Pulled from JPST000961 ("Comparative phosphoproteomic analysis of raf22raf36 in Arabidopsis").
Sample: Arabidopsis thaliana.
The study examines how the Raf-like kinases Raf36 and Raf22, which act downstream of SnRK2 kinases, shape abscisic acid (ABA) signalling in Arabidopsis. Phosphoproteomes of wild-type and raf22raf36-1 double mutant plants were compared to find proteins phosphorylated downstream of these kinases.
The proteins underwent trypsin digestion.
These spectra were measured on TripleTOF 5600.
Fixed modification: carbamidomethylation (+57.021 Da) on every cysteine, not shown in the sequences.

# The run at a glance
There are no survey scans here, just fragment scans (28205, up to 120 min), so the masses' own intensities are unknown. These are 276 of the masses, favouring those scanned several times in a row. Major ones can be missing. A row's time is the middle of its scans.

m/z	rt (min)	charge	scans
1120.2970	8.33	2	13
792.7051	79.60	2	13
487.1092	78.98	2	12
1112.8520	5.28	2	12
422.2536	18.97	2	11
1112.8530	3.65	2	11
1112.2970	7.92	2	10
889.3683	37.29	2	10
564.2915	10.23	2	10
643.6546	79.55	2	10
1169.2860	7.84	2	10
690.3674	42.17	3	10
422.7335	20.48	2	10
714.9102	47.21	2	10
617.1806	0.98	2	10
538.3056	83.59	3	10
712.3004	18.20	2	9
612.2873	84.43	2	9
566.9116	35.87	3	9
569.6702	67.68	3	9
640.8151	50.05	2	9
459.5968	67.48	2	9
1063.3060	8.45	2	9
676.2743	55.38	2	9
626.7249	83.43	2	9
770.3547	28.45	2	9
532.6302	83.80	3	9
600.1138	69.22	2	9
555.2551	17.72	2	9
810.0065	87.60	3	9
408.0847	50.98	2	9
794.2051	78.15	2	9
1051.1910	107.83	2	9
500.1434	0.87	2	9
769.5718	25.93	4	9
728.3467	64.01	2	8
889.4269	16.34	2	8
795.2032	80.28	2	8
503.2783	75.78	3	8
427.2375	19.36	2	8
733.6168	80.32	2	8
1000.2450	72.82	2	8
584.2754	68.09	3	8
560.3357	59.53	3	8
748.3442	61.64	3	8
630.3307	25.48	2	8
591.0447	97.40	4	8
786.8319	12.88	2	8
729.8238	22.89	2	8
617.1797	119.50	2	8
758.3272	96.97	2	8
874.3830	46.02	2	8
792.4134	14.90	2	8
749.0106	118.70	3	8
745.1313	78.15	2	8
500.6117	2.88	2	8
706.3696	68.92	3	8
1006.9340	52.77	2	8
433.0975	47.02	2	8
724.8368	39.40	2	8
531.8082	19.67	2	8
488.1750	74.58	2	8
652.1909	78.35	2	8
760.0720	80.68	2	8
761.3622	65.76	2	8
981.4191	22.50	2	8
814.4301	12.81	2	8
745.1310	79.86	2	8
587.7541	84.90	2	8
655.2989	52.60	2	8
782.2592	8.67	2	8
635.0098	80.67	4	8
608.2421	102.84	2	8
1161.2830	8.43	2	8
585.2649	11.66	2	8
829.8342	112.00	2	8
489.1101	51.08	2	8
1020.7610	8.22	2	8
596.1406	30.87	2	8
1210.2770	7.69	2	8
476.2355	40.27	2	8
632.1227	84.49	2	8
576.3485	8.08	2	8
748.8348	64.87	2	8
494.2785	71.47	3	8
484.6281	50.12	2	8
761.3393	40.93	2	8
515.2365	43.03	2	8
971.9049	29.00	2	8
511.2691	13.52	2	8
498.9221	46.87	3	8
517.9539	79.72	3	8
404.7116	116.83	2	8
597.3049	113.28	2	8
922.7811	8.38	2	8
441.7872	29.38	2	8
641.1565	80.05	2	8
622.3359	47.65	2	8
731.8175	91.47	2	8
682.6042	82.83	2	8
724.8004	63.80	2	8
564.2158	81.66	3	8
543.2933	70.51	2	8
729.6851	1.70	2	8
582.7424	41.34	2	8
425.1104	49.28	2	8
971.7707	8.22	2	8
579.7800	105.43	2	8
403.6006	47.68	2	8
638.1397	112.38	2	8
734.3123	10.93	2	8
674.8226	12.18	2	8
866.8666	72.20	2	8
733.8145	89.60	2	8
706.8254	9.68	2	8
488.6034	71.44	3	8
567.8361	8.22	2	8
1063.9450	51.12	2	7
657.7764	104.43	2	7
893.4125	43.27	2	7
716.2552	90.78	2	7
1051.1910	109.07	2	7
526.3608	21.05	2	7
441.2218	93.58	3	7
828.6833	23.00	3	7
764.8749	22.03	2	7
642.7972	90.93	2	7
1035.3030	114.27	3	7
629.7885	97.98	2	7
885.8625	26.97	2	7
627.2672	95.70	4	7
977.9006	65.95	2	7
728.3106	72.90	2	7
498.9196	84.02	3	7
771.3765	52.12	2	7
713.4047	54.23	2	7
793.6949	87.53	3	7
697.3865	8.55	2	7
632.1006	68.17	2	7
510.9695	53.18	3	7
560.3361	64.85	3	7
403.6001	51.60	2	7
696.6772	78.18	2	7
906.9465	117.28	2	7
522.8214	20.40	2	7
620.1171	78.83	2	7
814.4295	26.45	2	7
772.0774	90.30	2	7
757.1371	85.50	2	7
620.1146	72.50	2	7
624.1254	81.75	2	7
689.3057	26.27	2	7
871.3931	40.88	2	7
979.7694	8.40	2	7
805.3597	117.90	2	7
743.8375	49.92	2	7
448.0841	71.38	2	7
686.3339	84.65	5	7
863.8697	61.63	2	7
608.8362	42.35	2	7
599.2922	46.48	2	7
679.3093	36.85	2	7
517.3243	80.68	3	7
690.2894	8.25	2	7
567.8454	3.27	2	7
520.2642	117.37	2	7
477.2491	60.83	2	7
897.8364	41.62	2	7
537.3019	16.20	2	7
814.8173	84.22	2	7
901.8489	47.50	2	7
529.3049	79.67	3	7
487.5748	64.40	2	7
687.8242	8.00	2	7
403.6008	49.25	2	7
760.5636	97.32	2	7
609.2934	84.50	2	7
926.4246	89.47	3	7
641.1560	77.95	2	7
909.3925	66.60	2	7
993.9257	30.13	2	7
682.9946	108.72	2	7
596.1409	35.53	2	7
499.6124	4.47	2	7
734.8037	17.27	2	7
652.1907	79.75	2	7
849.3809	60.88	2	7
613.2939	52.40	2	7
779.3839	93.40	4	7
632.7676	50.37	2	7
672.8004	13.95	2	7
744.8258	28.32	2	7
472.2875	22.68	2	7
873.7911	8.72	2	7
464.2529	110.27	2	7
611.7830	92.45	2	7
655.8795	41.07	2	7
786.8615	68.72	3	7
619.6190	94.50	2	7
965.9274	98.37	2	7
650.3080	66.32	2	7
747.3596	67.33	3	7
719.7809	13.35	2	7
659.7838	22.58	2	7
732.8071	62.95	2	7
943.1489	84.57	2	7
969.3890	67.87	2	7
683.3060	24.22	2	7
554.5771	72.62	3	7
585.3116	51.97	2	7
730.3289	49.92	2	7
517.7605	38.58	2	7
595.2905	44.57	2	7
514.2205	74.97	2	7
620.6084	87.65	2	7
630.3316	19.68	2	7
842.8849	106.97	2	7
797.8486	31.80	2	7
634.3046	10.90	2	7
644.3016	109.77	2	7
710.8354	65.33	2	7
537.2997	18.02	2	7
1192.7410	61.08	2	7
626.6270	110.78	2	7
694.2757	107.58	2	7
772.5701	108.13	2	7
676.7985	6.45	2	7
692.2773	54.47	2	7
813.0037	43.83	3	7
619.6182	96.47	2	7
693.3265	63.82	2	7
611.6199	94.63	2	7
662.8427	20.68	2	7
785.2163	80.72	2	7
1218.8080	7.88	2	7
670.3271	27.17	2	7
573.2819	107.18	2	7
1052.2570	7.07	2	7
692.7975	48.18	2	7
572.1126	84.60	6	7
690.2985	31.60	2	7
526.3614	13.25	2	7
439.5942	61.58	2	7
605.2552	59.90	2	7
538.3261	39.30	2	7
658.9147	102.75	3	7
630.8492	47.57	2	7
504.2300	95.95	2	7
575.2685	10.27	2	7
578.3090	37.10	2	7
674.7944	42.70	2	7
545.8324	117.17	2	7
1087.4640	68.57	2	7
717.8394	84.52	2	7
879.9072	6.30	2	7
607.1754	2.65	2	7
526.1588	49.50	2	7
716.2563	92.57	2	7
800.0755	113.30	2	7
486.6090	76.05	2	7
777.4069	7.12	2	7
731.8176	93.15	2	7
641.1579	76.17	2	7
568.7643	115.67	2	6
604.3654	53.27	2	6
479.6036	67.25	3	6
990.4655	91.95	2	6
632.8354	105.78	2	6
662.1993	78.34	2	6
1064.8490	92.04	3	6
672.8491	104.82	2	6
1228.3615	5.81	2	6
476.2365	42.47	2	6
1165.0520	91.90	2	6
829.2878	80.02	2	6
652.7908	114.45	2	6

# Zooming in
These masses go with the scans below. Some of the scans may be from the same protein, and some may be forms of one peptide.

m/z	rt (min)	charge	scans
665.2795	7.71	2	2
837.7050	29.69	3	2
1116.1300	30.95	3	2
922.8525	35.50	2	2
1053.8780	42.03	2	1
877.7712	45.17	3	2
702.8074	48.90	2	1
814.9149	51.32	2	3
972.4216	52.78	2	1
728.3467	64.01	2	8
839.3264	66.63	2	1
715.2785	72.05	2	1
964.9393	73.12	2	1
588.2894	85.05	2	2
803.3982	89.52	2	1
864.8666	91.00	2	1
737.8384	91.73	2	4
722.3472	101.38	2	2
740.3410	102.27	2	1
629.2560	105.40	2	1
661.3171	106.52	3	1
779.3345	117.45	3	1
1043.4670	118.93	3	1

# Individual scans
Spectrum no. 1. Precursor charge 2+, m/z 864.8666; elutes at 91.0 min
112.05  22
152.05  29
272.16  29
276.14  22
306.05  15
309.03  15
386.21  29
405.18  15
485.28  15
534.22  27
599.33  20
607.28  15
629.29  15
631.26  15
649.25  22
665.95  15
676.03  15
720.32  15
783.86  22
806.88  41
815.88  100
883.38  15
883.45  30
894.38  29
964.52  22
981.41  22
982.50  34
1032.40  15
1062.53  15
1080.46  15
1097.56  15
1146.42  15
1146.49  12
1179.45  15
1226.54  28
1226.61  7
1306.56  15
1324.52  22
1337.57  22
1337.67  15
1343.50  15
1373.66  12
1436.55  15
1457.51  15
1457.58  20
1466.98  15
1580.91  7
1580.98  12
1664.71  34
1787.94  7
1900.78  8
Peak identities:
mz,ion
386.21,y(3)
485.28,y(4)
599.33,y(5)
894.38,y(7)
981.41,y(8)
276.14,b(2)
405.18,b(3)
534.22,b(4)
649.25,b(5)
1343.50,b(11)
1457.58,b(12)
883.45,y(8)-H3PO4
982.50,y(9)-H3PO4
1306.56,y(11)-H2O
1436.55,y(12)-NH3
1146.49,b(10)-H3PO4
815.88,precursor-H3PO4^2
Plausible peptides: {"M(ox)KEEDVSS(ph)QNVNPR": 0.70, "M(ox)KEEDVS(ph)SQNVNPR": 0.25}
Too few site-determining ions to place the modification firmly.

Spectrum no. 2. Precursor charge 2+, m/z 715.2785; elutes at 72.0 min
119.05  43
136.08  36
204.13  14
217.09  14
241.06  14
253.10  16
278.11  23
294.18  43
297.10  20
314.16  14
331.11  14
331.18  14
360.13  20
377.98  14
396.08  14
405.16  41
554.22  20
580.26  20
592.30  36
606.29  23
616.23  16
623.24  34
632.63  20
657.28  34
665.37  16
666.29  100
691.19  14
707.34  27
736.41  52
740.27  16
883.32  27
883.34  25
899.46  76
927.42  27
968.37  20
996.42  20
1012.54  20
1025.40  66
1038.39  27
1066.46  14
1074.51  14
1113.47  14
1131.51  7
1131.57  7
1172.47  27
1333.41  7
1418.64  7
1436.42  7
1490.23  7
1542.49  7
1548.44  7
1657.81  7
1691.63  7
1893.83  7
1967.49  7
Peak identities:
mz,ion
294.18,y(2)
968.37,y(7)
1025.40,y(8)
1172.47,y(9)
405.16,b(3)
740.27,b(6)
707.34,y(6)-H3PO4
927.42,y(8)-H3PO4
1074.51,y(9)-H3PO4
1038.39,b(9)-H3PO4
666.29,precursor-H3PO4^2
136.08,immonium Y
Plausible peptides: {"CPFGYDSQT(ph)FK": 0.50, "CPFGYDS(ph)QTFK": 0.45}
Too few site-determining ions to place the modification firmly.

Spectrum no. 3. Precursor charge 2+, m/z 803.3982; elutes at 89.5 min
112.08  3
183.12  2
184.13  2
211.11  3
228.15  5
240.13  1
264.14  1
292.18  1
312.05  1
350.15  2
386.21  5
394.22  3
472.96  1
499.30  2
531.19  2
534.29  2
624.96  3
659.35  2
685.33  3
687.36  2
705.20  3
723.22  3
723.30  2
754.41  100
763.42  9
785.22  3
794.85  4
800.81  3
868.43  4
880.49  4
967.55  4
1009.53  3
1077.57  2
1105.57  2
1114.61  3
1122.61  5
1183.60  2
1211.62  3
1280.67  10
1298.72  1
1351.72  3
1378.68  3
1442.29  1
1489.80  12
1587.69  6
Peak identities:
mz,ion
386.21,y(3)
499.30,y(4)
880.49,y(8)
967.55,y(9)
1114.61,y(10)
228.15,b(2)
1183.60,y(11)-H3PO4
1280.67,y(12)-H3PO4
1351.72,y(13)-H3PO4
394.22,b(4)-H3PO4
685.33,b(7)-H3PO4
1009.53,b(10)-H3PO4
1122.61,b(11)-H3PO4
754.41,precursor-H3PO4^2
Plausible peptides: {"RAPS(ph)FSGPLNLPNR": 0.99}

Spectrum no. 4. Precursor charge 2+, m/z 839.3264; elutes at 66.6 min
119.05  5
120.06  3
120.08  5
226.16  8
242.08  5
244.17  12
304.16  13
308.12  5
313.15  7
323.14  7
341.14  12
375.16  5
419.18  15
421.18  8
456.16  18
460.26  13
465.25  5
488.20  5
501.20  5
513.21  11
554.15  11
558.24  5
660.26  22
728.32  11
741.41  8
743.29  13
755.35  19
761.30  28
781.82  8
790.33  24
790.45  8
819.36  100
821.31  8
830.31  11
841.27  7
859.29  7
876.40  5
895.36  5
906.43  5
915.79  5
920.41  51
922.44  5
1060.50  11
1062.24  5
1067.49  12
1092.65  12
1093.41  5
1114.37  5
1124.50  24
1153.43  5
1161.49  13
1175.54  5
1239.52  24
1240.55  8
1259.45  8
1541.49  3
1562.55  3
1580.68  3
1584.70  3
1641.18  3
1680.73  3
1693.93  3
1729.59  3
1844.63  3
Peak identities:
mz,ion
304.16,y(2)
819.36,y(7)
920.41,y(8)
1067.49,y(9)
1124.50,y(10)
1239.52,y(11)
781.82,y(14)^2
554.15,b(5)
859.29,b(8)
1259.45,b(12)
242.08,b(3)-H3PO4
341.14,b(4)-H3PO4
456.16,b(5)-H3PO4
660.26,b(7)-H3PO4
761.30,b(8)-H3PO4
841.27,b(8)-H2O
1161.49,b(12)-H3PO4
790.33,precursor-H3PO4^2
830.31,precursor-H2O^2
120.08,immonium F
Plausible peptides: {"DGS(ph)VDGFTPM(ox)GVDER": 0.99}

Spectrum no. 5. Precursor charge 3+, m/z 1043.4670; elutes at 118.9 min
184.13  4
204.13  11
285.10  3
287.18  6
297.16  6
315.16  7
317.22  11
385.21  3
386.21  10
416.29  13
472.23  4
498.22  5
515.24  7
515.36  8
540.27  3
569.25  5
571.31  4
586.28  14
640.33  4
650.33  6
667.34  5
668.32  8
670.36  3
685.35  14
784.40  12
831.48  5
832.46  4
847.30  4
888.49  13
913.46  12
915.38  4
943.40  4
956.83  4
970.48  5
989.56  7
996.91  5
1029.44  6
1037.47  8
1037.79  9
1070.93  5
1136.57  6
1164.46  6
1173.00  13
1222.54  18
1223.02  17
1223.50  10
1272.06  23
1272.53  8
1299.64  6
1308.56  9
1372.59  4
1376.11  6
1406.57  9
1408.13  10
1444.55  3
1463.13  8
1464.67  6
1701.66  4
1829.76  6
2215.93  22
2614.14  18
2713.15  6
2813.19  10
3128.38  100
Peak identities:
mz,ion
204.13,y(2)
317.22,y(3)
416.29,y(4)
515.36,y(5)
831.48,y(8)
888.49,y(9)
989.56,y(10)
1136.57,y(11)
1299.64,y(12)
650.33,y(12)^2
943.40,y(16)^2
1029.44,y(18)^2
2215.93,y(20)
1173.00,y(21)^2
1222.54,y(22)^2
1272.06,y(23)^2
2614.14,y(24)
315.16,b(3)
515.24,b(5)
586.28,b(6)
685.35,b(7)
913.46,b(9)
970.48,b(10)
1829.76,b(17)
915.38,b(17)^2
996.91,b(18)^2
2713.15,b(25)
1406.57,b(26)^2
1463.13,b(27)^2
1164.46,y(21)-NH3^2
297.16,b(3)-H2O
498.22,b(5)-NH3
569.25,b(6)-NH3
667.34,b(7)-H2O
668.32,b(7)-NH3
287.18,a(3)
1037.47,precursor-H2O^3
1037.79,precursor-NH3^3
3128.38,precursor
385.21,internal LAEA
Plausible peptides: {"NSLAEAVVEGTGDHCCEYM(ox)TGGCVVVLGK": 0.99}

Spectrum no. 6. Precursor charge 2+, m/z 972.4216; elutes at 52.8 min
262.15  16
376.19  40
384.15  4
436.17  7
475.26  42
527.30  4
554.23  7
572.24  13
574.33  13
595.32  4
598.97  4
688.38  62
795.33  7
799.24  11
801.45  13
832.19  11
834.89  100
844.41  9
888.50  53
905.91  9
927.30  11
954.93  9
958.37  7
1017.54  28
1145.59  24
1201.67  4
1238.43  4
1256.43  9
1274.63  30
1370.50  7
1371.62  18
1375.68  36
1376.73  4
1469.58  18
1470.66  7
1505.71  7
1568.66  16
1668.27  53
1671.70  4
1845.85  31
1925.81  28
Peak identities:
mz,ion
262.15,y(2)
376.19,y(3)
475.26,y(4)
574.33,y(5)
688.38,y(6)
801.45,y(7)
888.50,y(8)
1017.54,y(9)
1145.59,y(10)
1274.63,y(11)
1375.68,y(12)
1671.70,y(14)
799.24,b(7)
927.30,b(8)
1370.50,b(12)
1469.58,b(13)
1568.66,b(14)
844.41,y(15)-H3PO4^2
572.24,b(6)-H3PO4
958.37,b(9)-H3PO4
1371.62,b(13)-H3PO4
1470.66,b(14)-H3PO4
Plausible peptides: {"GTNS(ph)ETEQESLNVVNSR": 0.80, "GT(ph)NSETEQESLNVVNSR": 0.20}
Too few site-determining ions to place the modification firmly.

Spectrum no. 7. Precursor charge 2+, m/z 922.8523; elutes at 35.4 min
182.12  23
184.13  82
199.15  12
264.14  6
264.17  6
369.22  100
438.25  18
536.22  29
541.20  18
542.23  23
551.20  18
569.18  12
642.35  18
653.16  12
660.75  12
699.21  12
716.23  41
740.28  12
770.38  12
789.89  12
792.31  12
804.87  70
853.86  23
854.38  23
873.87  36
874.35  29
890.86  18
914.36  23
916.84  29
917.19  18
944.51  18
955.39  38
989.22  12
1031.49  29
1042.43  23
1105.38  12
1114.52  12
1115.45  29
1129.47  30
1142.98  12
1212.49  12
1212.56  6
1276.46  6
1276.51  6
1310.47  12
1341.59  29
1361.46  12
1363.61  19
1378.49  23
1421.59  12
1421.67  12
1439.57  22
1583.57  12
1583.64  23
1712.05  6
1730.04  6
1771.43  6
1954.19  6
Peak identities:
mz,ion
369.22,y(3)
536.22,y(4)
955.39,y(8)
1042.43,y(9)
1129.47,y(10)
1276.51,y(11)
1439.57,y(12)
1583.64,y(14)
792.31,y(14)^2
716.23,b(6)
1105.38,b(10)
438.25,y(4)-H3PO4
642.35,y(6)-H3PO4
770.38,y(7)-H3PO4
1031.49,y(10)-H3PO4
1212.49,y(11)-CH4SO
1341.59,y(12)-H3PO4
551.20,b(5)-H2O
699.21,b(6)-NH3
1378.49,b(13)-H3PO4
873.87,precursor-H3PO4^2
914.36,precursor-NH3^2
Plausible peptides: {"NM(ox)GSYM(ox)SSSQGFS(ph)PPR": 0.99}

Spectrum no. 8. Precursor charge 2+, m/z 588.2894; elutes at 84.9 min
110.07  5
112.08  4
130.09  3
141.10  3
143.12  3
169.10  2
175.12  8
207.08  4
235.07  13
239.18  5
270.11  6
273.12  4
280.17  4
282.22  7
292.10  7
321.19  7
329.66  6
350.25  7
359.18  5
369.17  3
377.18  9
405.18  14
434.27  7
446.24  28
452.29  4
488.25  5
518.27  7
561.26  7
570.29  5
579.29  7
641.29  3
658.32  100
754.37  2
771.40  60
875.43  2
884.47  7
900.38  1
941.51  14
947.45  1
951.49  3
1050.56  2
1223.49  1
Peak identities: nothing assigned
Plausible peptides: no peptide assigned

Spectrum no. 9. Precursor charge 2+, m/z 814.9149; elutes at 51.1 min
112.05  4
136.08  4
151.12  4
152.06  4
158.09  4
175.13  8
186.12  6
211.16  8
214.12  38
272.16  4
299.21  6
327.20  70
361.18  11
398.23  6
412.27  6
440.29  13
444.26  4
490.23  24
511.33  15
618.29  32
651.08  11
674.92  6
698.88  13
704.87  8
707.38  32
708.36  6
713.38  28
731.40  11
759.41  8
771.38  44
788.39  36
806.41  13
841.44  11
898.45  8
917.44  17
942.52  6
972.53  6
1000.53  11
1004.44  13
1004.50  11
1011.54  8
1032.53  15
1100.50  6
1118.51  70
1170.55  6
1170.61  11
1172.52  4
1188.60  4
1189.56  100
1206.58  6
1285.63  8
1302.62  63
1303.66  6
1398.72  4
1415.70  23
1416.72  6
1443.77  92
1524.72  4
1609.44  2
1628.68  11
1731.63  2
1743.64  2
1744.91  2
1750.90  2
Peak identities:
mz,ion
361.18,y(3)
490.23,y(4)
618.29,y(5)
788.39,y(7)
917.44,y(8)
1118.51,y(10)
1189.56,y(11)
1302.62,y(12)
1415.70,y(13)
708.36,y(13)^2
214.12,b(2)
327.20,b(3)
440.29,b(4)
511.33,b(5)
841.44,b(8)
898.45,b(9)
1011.54,b(10)
158.09,y(1)-NH3
1100.50,y(10)-H2O
1172.52,y(11)-NH3
186.12,a(2)
299.21,a(3)
806.41,precursor-NH3^2
Plausible peptides: {"NVIIANSEGIQEADR": 0.99}

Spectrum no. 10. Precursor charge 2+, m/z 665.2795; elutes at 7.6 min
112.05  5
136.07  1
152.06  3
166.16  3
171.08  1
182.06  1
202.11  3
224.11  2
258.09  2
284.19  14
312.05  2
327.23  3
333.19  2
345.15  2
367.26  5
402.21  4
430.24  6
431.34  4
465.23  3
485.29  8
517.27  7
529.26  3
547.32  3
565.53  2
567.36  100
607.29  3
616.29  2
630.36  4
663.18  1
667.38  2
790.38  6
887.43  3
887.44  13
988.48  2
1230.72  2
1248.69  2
Peak identities:
mz,ion
333.19,y(3)
430.24,y(4)
517.27,y(5)
630.36,y(6)
790.38,y(7)
887.44,y(8)
988.48,y(9)
529.26,y(10)-H3PO4^2
345.15,b(4)-H3PO4
616.29,precursor-H3PO4^2
Plausible peptides: {"SSS(ph)TPCLSPTGR": 0.75, "SSST(ph)PCLSPTGR": 0.10, "S(ph)SSTPCLSPTGR": 0.10}
Too few site-determining ions to place the modification firmly.

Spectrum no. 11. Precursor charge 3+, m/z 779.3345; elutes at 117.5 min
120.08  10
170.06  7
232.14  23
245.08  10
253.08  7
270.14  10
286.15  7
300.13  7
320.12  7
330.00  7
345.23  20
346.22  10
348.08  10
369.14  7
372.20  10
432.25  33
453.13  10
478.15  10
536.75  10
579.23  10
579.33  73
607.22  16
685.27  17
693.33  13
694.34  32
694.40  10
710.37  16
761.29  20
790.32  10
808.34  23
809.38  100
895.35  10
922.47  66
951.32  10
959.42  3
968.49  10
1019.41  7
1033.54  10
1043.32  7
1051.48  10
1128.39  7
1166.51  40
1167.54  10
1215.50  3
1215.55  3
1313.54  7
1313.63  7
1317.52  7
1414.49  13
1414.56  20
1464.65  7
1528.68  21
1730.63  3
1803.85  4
Peak identities:
mz,ion
232.14,y(2)
345.23,y(3)
432.25,y(4)
579.33,y(5)
694.34,y(6)
809.38,y(7)
922.47,y(8)
1051.48,y(9)
1166.51,y(10)
1313.54,y(11)
1528.68,y(13)
895.35,b(9)
1414.49,b(13)
1464.65,y(13)-CH4SO
790.32,b(8)-H2O
270.14,internal PTA
478.15,internal SQM(ox)D
120.08,immonium F
Plausible peptides: {"ASVNS(ph)PTASQM(ox)DELDDFSIGR": 0.75, "AS(ph)VNSPTASQM(ox)DELDDFSIGR": 0.10}
Too few site-determining ions to place the modification firmly.

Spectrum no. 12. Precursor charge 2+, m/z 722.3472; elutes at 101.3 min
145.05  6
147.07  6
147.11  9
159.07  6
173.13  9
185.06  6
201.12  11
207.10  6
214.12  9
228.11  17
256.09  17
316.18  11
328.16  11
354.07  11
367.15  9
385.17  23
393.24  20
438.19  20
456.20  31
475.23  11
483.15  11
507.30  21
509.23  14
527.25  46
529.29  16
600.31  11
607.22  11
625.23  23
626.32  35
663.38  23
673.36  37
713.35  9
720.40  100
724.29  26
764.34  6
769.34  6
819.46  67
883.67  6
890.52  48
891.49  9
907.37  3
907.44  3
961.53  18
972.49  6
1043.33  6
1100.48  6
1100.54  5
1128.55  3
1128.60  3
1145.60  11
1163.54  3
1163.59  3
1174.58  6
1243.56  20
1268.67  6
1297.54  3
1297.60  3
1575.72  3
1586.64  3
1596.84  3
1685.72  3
Peak identities:
mz,ion
147.11,y(1)
393.24,y(3)
507.30,y(4)
663.38,y(6)
720.40,y(7)
819.46,y(8)
890.52,y(9)
961.53,y(10)
1243.56,y(12)
483.15,b(4)
625.23,b(6)
724.29,b(7)
1297.60,b(13)
1145.60,y(12)-H3PO4
385.17,b(4)-H3PO4
456.20,b(5)-H3PO4
527.25,b(6)-H3PO4
607.22,b(6)-H2O
626.32,b(7)-H3PO4
1100.54,b(12)-H3PO4
173.13,a(2)
673.36,precursor-H3PO4^2
713.35,precursor-H2O^2
328.16,internal GGVN
354.07,internal S(ph)DA
Plausible peptides: {"SIS(ph)DAAVGGVNFVK": 0.90, "S(ph)ISDAAVGGVNFVK": 0.10}
Too few site-determining ions to place the modification firmly.

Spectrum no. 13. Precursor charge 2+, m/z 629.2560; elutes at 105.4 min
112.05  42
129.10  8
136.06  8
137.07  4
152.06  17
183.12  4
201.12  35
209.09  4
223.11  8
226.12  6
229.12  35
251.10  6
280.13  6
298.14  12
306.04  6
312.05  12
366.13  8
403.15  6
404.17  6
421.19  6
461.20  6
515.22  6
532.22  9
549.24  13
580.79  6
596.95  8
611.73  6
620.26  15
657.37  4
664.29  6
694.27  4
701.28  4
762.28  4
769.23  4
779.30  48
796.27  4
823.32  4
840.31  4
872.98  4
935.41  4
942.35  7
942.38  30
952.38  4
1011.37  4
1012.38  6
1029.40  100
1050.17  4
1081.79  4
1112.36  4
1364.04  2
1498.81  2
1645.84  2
Peak identities:
mz,ion
421.19,y(3)
549.24,y(4)
779.30,y(6)
942.35,y(7)
1029.40,y(8)
229.12,b(2)
404.17,y(3)-NH3
532.22,y(4)-NH3
762.28,y(6)-NH3
1011.37,y(8)-H2O
1012.38,y(8)-NH3
298.14,b(3)-H2O
461.20,b(4)-H2O
201.12,a(2)
620.26,precursor-H2O^2
223.11,internal SY-CO
251.10,internal SY
366.13,internal SYD
Plausible peptides: {"DLSYDDQCNK": 0.99}

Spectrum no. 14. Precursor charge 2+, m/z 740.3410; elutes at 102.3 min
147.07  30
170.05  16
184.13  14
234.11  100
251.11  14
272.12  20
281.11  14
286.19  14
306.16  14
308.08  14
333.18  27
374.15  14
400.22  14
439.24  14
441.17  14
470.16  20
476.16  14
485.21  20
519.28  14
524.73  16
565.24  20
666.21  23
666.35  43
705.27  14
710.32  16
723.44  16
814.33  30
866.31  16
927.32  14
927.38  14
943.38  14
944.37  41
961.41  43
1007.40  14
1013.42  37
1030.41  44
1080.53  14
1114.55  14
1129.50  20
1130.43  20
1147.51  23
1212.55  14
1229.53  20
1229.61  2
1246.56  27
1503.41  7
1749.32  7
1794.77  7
Peak identities:
mz,ion
147.07,y(1)
234.11,y(2)
333.18,y(3)
519.28,y(5)
666.35,y(6)
485.21,b(4)
814.33,b(7)
961.41,b(8)
1147.51,b(10)
1246.56,b(11)
943.38,b(8)-H2O
944.37,b(8)-NH3
1030.41,b(9)-H2O
1129.50,b(10)-H2O
1229.53,b(11)-NH3
Plausible peptides: {"NNQQDDVFSVVSQ": 0.98}

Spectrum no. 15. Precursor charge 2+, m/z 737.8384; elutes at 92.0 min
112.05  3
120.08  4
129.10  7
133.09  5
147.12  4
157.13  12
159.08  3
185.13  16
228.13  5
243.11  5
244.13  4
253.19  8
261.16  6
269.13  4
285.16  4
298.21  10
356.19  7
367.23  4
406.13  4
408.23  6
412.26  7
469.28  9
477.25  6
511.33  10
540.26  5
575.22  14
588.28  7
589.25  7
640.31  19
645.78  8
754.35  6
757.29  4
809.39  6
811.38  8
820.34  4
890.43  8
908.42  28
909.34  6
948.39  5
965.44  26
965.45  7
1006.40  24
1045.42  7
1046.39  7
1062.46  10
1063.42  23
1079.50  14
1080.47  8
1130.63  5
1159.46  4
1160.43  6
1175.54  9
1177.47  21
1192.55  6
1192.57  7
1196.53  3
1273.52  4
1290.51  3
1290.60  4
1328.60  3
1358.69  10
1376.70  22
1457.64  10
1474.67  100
Peak identities:
mz,ion
147.12,y(1)
261.16,y(2)
408.23,y(3)
575.22,y(4)
909.34,y(7)
1006.40,y(8)
1063.42,y(9)
1177.47,y(10)
589.25,y(10)^2
645.78,y(11)^2
185.13,b(2)
298.21,b(3)
412.26,b(4)
469.28,b(5)
129.10,y(1)-H2O
244.13,y(2)-NH3
477.25,y(4)-H3PO4
640.31,y(5)-H3PO4
754.35,y(6)-H3PO4
811.38,y(7)-H3PO4
908.42,y(8)-H3PO4
965.45,y(9)-H3PO4
1045.42,y(9)-H2O
1046.39,y(9)-NH3
1079.50,y(10)-H3PO4
1159.46,y(10)-H2O
1160.43,y(10)-NH3
540.26,y(10)-H3PO4^2
1192.57,y(11)-H3PO4
1273.52,y(11)-NH3
1196.53,b(11)-H2O
157.13,a(2)
1474.67,precursor
228.13,internal LN
269.13,internal NGP
Plausible peptides: {"ALLNGPGNYS(ph)FNK": 0.99}

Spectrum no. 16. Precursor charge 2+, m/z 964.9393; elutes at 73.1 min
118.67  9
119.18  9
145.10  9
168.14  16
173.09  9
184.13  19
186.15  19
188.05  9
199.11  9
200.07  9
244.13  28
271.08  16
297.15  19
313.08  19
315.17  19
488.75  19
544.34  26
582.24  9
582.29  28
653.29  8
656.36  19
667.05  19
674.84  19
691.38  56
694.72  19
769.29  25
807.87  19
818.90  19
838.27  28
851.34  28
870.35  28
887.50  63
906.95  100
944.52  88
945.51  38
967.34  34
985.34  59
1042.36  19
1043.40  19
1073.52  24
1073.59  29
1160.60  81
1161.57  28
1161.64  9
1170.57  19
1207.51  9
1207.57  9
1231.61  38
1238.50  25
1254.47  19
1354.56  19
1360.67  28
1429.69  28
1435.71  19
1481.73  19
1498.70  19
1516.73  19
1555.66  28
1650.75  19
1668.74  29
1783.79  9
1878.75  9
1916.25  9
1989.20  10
Peak identities:
mz,ion
544.34,y(5)
691.38,y(6)
887.50,y(8)
944.52,y(9)
1073.59,y(10)
1160.60,y(11)
1360.67,y(13)
807.87,y(15)^2
244.13,b(3)
315.17,b(4)
769.29,b(8)
985.34,b(10)
1042.36,b(11)
1238.50,b(13)
1555.66,b(16)
1668.74,b(17)
1429.69,y(14)-H3PO4
1516.73,y(15)-H3PO4
297.15,b(4)-H2O
967.34,b(10)-H2O
Plausible peptides: {"AATASS(ph)EASEGPVM(ox)GLINK": 0.70, "AATAS(ph)SEASEGPVM(ox)GLINK": 0.25}
Too few site-determining ions to place the modification firmly.

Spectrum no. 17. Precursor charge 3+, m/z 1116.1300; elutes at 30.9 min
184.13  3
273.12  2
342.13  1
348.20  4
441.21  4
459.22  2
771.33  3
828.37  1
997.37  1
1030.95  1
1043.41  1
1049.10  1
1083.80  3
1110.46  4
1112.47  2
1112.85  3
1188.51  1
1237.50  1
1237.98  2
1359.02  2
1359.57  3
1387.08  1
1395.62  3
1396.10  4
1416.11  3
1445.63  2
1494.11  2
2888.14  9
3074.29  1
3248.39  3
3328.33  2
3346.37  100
Peak identities:
mz,ion
997.37,y(9)
771.33,y(14)^2
1237.50,y(23)^2
2888.14,y(28)
1494.11,y(29)^2
3074.29,y(30)
1049.10,y(31)^3
273.12,b(3)
459.22,b(5)
1188.51,b(13)
828.37,y(8)-H3PO4
1030.95,y(20)-H3PO4^2
1395.62,y(28)-H3PO4^2
441.21,b(5)-H2O
1110.46,precursor-NH3^3
3346.37,precursor
Plausible peptides: {"SNASVGNGSVEDANTDASEVSKDDAGPAS(ph)EEEK": 0.85}

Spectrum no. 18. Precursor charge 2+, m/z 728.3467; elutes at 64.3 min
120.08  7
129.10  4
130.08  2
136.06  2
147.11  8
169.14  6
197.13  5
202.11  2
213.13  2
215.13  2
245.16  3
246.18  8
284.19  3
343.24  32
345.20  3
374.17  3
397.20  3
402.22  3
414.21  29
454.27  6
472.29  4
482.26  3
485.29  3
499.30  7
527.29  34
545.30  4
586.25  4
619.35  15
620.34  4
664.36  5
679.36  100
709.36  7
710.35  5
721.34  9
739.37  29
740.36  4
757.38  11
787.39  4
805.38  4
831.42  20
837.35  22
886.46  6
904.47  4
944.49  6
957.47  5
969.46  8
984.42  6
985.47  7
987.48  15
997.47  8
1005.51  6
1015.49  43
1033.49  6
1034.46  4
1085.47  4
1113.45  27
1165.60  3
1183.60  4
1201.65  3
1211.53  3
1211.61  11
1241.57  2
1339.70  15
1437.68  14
Peak identities:
mz,ion
147.11,y(1)
246.18,y(2)
343.24,y(3)
472.29,y(4)
619.35,y(5)
831.42,y(7)
944.49,y(8)
837.35,b(7)
984.42,b(8)
1113.45,b(9)
129.10,y(1)-H2O
130.08,y(1)-NH3
454.27,y(4)-H2O
414.21,b(4)-H3PO4
527.29,b(5)-H3PO4
739.37,b(7)-H3PO4
1015.49,b(9)-H3PO4
1211.61,b(11)-H3PO4
1085.47,a(9)
679.36,precursor-H3PO4^2
169.14,internal PV-CO
197.13,internal PV
374.17,internal FEP
586.25,internal PDFEP
120.08,immonium F
Plausible peptides: {"RTSS(ph)IPDFEPVK": 0.65, "RTS(ph)SIPDFEPVK": 0.20, "RT(ph)SSIPDFEPVK": 0.10}
Too few site-determining ions to place the modification firmly.

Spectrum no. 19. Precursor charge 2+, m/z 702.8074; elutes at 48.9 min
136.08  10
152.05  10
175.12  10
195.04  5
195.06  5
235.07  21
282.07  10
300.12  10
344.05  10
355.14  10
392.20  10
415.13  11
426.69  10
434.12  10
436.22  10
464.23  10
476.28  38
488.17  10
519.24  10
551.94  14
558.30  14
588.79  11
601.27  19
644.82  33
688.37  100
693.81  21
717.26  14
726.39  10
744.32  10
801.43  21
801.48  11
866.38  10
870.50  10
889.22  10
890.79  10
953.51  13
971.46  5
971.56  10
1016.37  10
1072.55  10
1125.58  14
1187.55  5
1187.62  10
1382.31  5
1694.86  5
Peak identities:
mz,ion
175.12,y(1)
476.28,y(4)
688.37,y(6)
235.07,b(2)
717.26,b(6)
1016.37,b(9)
1072.55,y(10)-H3PO4
693.81,precursor-H2O^2
Plausible peptides: {"M(ox)STTS(ph)LPDSITR": 0.35, "M(ox)STT(ph)SLPDSITR": 0.30, "M(ox)ST(ph)TSLPDSITR": 0.20}
Too few site-determining ions to place the modification firmly.

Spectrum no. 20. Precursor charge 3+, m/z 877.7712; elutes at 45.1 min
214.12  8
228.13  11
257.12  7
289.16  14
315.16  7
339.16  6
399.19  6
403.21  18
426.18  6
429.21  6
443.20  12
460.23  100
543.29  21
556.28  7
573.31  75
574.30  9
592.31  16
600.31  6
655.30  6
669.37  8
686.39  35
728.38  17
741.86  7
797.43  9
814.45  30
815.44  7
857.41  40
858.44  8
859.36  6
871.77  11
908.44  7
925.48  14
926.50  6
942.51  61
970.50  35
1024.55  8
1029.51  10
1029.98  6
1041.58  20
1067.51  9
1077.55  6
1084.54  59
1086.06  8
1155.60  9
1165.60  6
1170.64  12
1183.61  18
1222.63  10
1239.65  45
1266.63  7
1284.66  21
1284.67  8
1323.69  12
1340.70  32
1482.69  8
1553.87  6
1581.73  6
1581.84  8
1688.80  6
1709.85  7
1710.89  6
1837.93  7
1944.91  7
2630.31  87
Peak identities: nothing assigned
Plausible peptides: no confident match

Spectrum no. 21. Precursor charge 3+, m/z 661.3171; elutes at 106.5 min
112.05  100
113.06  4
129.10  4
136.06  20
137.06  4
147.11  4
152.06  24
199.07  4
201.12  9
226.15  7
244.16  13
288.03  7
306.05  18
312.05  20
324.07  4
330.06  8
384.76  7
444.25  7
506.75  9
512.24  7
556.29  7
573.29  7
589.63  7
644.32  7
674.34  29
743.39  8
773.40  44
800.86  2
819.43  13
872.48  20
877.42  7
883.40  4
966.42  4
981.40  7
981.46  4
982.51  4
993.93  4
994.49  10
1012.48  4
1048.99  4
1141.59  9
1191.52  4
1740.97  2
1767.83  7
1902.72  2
Peak identities:
mz,ion
244.16,y(2)
444.25,y(4)
573.29,y(5)
674.34,y(6)
773.40,y(7)
872.48,y(8)
877.42,y(15)^2
743.39,b(6)
129.10,y(1)-H2O
226.15,y(2)-H2O
1141.59,y(11)-H3PO4
1012.48,b(9)-H3PO4
506.75,b(9)-H3PO4^2
1191.52,b(10)-H2O
556.29,b(10)-H3PO4^2
201.12,a(2)
Plausible peptides: {"VEEEKKS(ph)EAVVTEEAPK": 0.99}

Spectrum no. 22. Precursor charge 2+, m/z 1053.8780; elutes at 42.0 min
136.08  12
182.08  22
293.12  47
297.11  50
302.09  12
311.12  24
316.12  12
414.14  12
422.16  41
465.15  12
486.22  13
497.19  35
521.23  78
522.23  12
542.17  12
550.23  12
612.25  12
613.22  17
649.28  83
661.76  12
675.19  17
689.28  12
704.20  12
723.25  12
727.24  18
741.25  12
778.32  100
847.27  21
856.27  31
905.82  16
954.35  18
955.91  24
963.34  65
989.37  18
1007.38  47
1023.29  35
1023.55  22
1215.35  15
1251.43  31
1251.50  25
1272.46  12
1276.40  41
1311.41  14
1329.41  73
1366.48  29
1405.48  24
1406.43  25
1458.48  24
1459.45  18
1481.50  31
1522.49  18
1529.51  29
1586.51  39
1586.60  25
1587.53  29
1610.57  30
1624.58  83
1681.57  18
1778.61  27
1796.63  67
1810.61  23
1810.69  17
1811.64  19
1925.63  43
Peak identities:
mz,ion
182.08,y(1)
311.12,y(2)
497.19,y(4)
741.25,y(6)
856.27,y(7)
1215.35,y(10)
1329.41,y(12)
1458.48,y(13)
1529.51,y(14)
1586.51,y(15)
422.16,b(3)
521.23,b(4)
649.28,b(6)
778.32,b(7)
1007.38,b(10)
1251.43,b(12)
1366.48,b(13)
1481.50,b(14)
1610.57,b(15)
1796.63,b(17)
1925.63,b(18)
723.25,y(6)-H2O
1311.41,y(12)-H2O
989.37,b(10)-H2O
1778.61,b(17)-H2O
Plausible peptides: {"YEEVGAEGGDDEDDEGEEY": 0.99}

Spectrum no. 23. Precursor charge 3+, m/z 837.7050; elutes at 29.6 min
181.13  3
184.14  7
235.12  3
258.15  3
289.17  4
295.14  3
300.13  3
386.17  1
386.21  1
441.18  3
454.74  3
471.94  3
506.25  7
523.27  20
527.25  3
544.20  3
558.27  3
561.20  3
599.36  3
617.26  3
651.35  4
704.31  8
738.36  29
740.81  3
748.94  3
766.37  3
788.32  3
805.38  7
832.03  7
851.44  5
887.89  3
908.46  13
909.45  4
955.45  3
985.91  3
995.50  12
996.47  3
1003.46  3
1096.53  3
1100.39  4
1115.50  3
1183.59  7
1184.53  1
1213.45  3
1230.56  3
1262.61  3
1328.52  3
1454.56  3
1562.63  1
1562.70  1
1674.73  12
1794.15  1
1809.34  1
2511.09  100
Peak identities:
mz,ion
523.27,y(4)
738.36,y(6)
851.44,y(7)
908.46,y(8)
454.74,y(8)^2
995.50,y(9)
1096.53,y(10)
1183.59,y(11)
1100.39,b(9)
1328.52,b(11)
506.25,y(4)-NH3
617.26,b(5)-H2O
704.31,b(6)-H3PO4
1115.50,b(10)-H3PO4
558.27,b(10)-H3PO4^2
1230.56,b(11)-H3PO4
1562.70,b(15)-H3PO4
985.91,b(18)-H2O^2
832.03,precursor-NH3^3
527.25,internal PSNLD
Plausible peptides: {"SFDRES(ph)PSNLDSTSGISQPHNR": 0.50, "S(ph)FDRESPSNLDSTSGISQPHNR": 0.30, "SFDRESPS(ph)NLDSTSGISQPHNR": 0.05}
Too few site-determining ions to place the modification firmly.

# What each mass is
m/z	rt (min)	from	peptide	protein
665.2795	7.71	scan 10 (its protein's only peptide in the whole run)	SSS(ph)TPCLSPTGR (site uncertain)	PI4KG7 (rests on one peptide)
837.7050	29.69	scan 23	SFDRES(ph)PSNLDSTSGISQPHNR (site uncertain)	SYD
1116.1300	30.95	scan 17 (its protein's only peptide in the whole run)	SNASVGNGSVEDANTDASEVSKDDAGPAS(ph)EEEK	WPP2 (rests on one peptide)
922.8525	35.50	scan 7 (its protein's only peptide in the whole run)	NM(ox)GSYM(ox)SSSQGFS(ph)PPR	F20P5.10 (rests on one peptide)
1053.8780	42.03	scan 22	YEEVGAEGGDDEDDEGEEY	TUBA2 (or a close relative)
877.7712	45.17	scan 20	unlabelled	-
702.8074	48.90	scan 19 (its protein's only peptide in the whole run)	M(ox)STTS(ph)LPDSITR (site uncertain)	SIK1 (rests on one peptide)
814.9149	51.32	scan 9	NVIIANSEGIQEADR	ADG2
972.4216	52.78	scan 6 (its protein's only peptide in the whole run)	GTNS(ph)ETEQESLNVVNSR (site uncertain)	TAF1 (rests on one peptide)
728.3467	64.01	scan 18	RTSS(ph)IPDFEPVK (site uncertain)	ATFDB2
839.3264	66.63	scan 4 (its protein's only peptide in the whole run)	DGS(ph)VDGFTPM(ox)GVDER	FPA (rests on one peptide)
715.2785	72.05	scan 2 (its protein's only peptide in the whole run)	CPFGYDSQT(ph)FK (site uncertain)	NCA1 (rests on one peptide)
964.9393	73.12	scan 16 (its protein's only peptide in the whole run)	AATASS(ph)EASEGPVM(ox)GLINK (site uncertain)	hypothetical protein (A0A178W3A8) (rests on one peptide)
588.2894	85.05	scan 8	unlabelled	-
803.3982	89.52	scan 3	RAPS(ph)FSGPLNLPNR	Protein kinase superfamily protein (F4JMF4)
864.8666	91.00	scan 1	M(ox)KEEDVSS(ph)QNVNPR (site uncertain)	Uncharacterized protein (A0A654EBN1)
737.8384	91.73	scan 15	ALLNGPGNYS(ph)FNK	MAP70.2
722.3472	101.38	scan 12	SIS(ph)DAAVGGVNFVK (site uncertain)	KIN2
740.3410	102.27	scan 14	NNQQDDVFSVVSQ	AGD6
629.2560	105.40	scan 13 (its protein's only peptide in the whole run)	DLSYDDQCNK	BCA4 (rests on one peptide)
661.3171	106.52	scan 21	VEEEKKS(ph)EAVVTEEAPK	PATL4
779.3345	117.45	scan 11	ASVNS(ph)PTASQM(ox)DELDDFSIGR (site uncertain)	AUXI1 (or a close relative)
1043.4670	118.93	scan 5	NSLAEAVVEGTGDHCCEYM(ox)TGGCVVVLGK	GLU1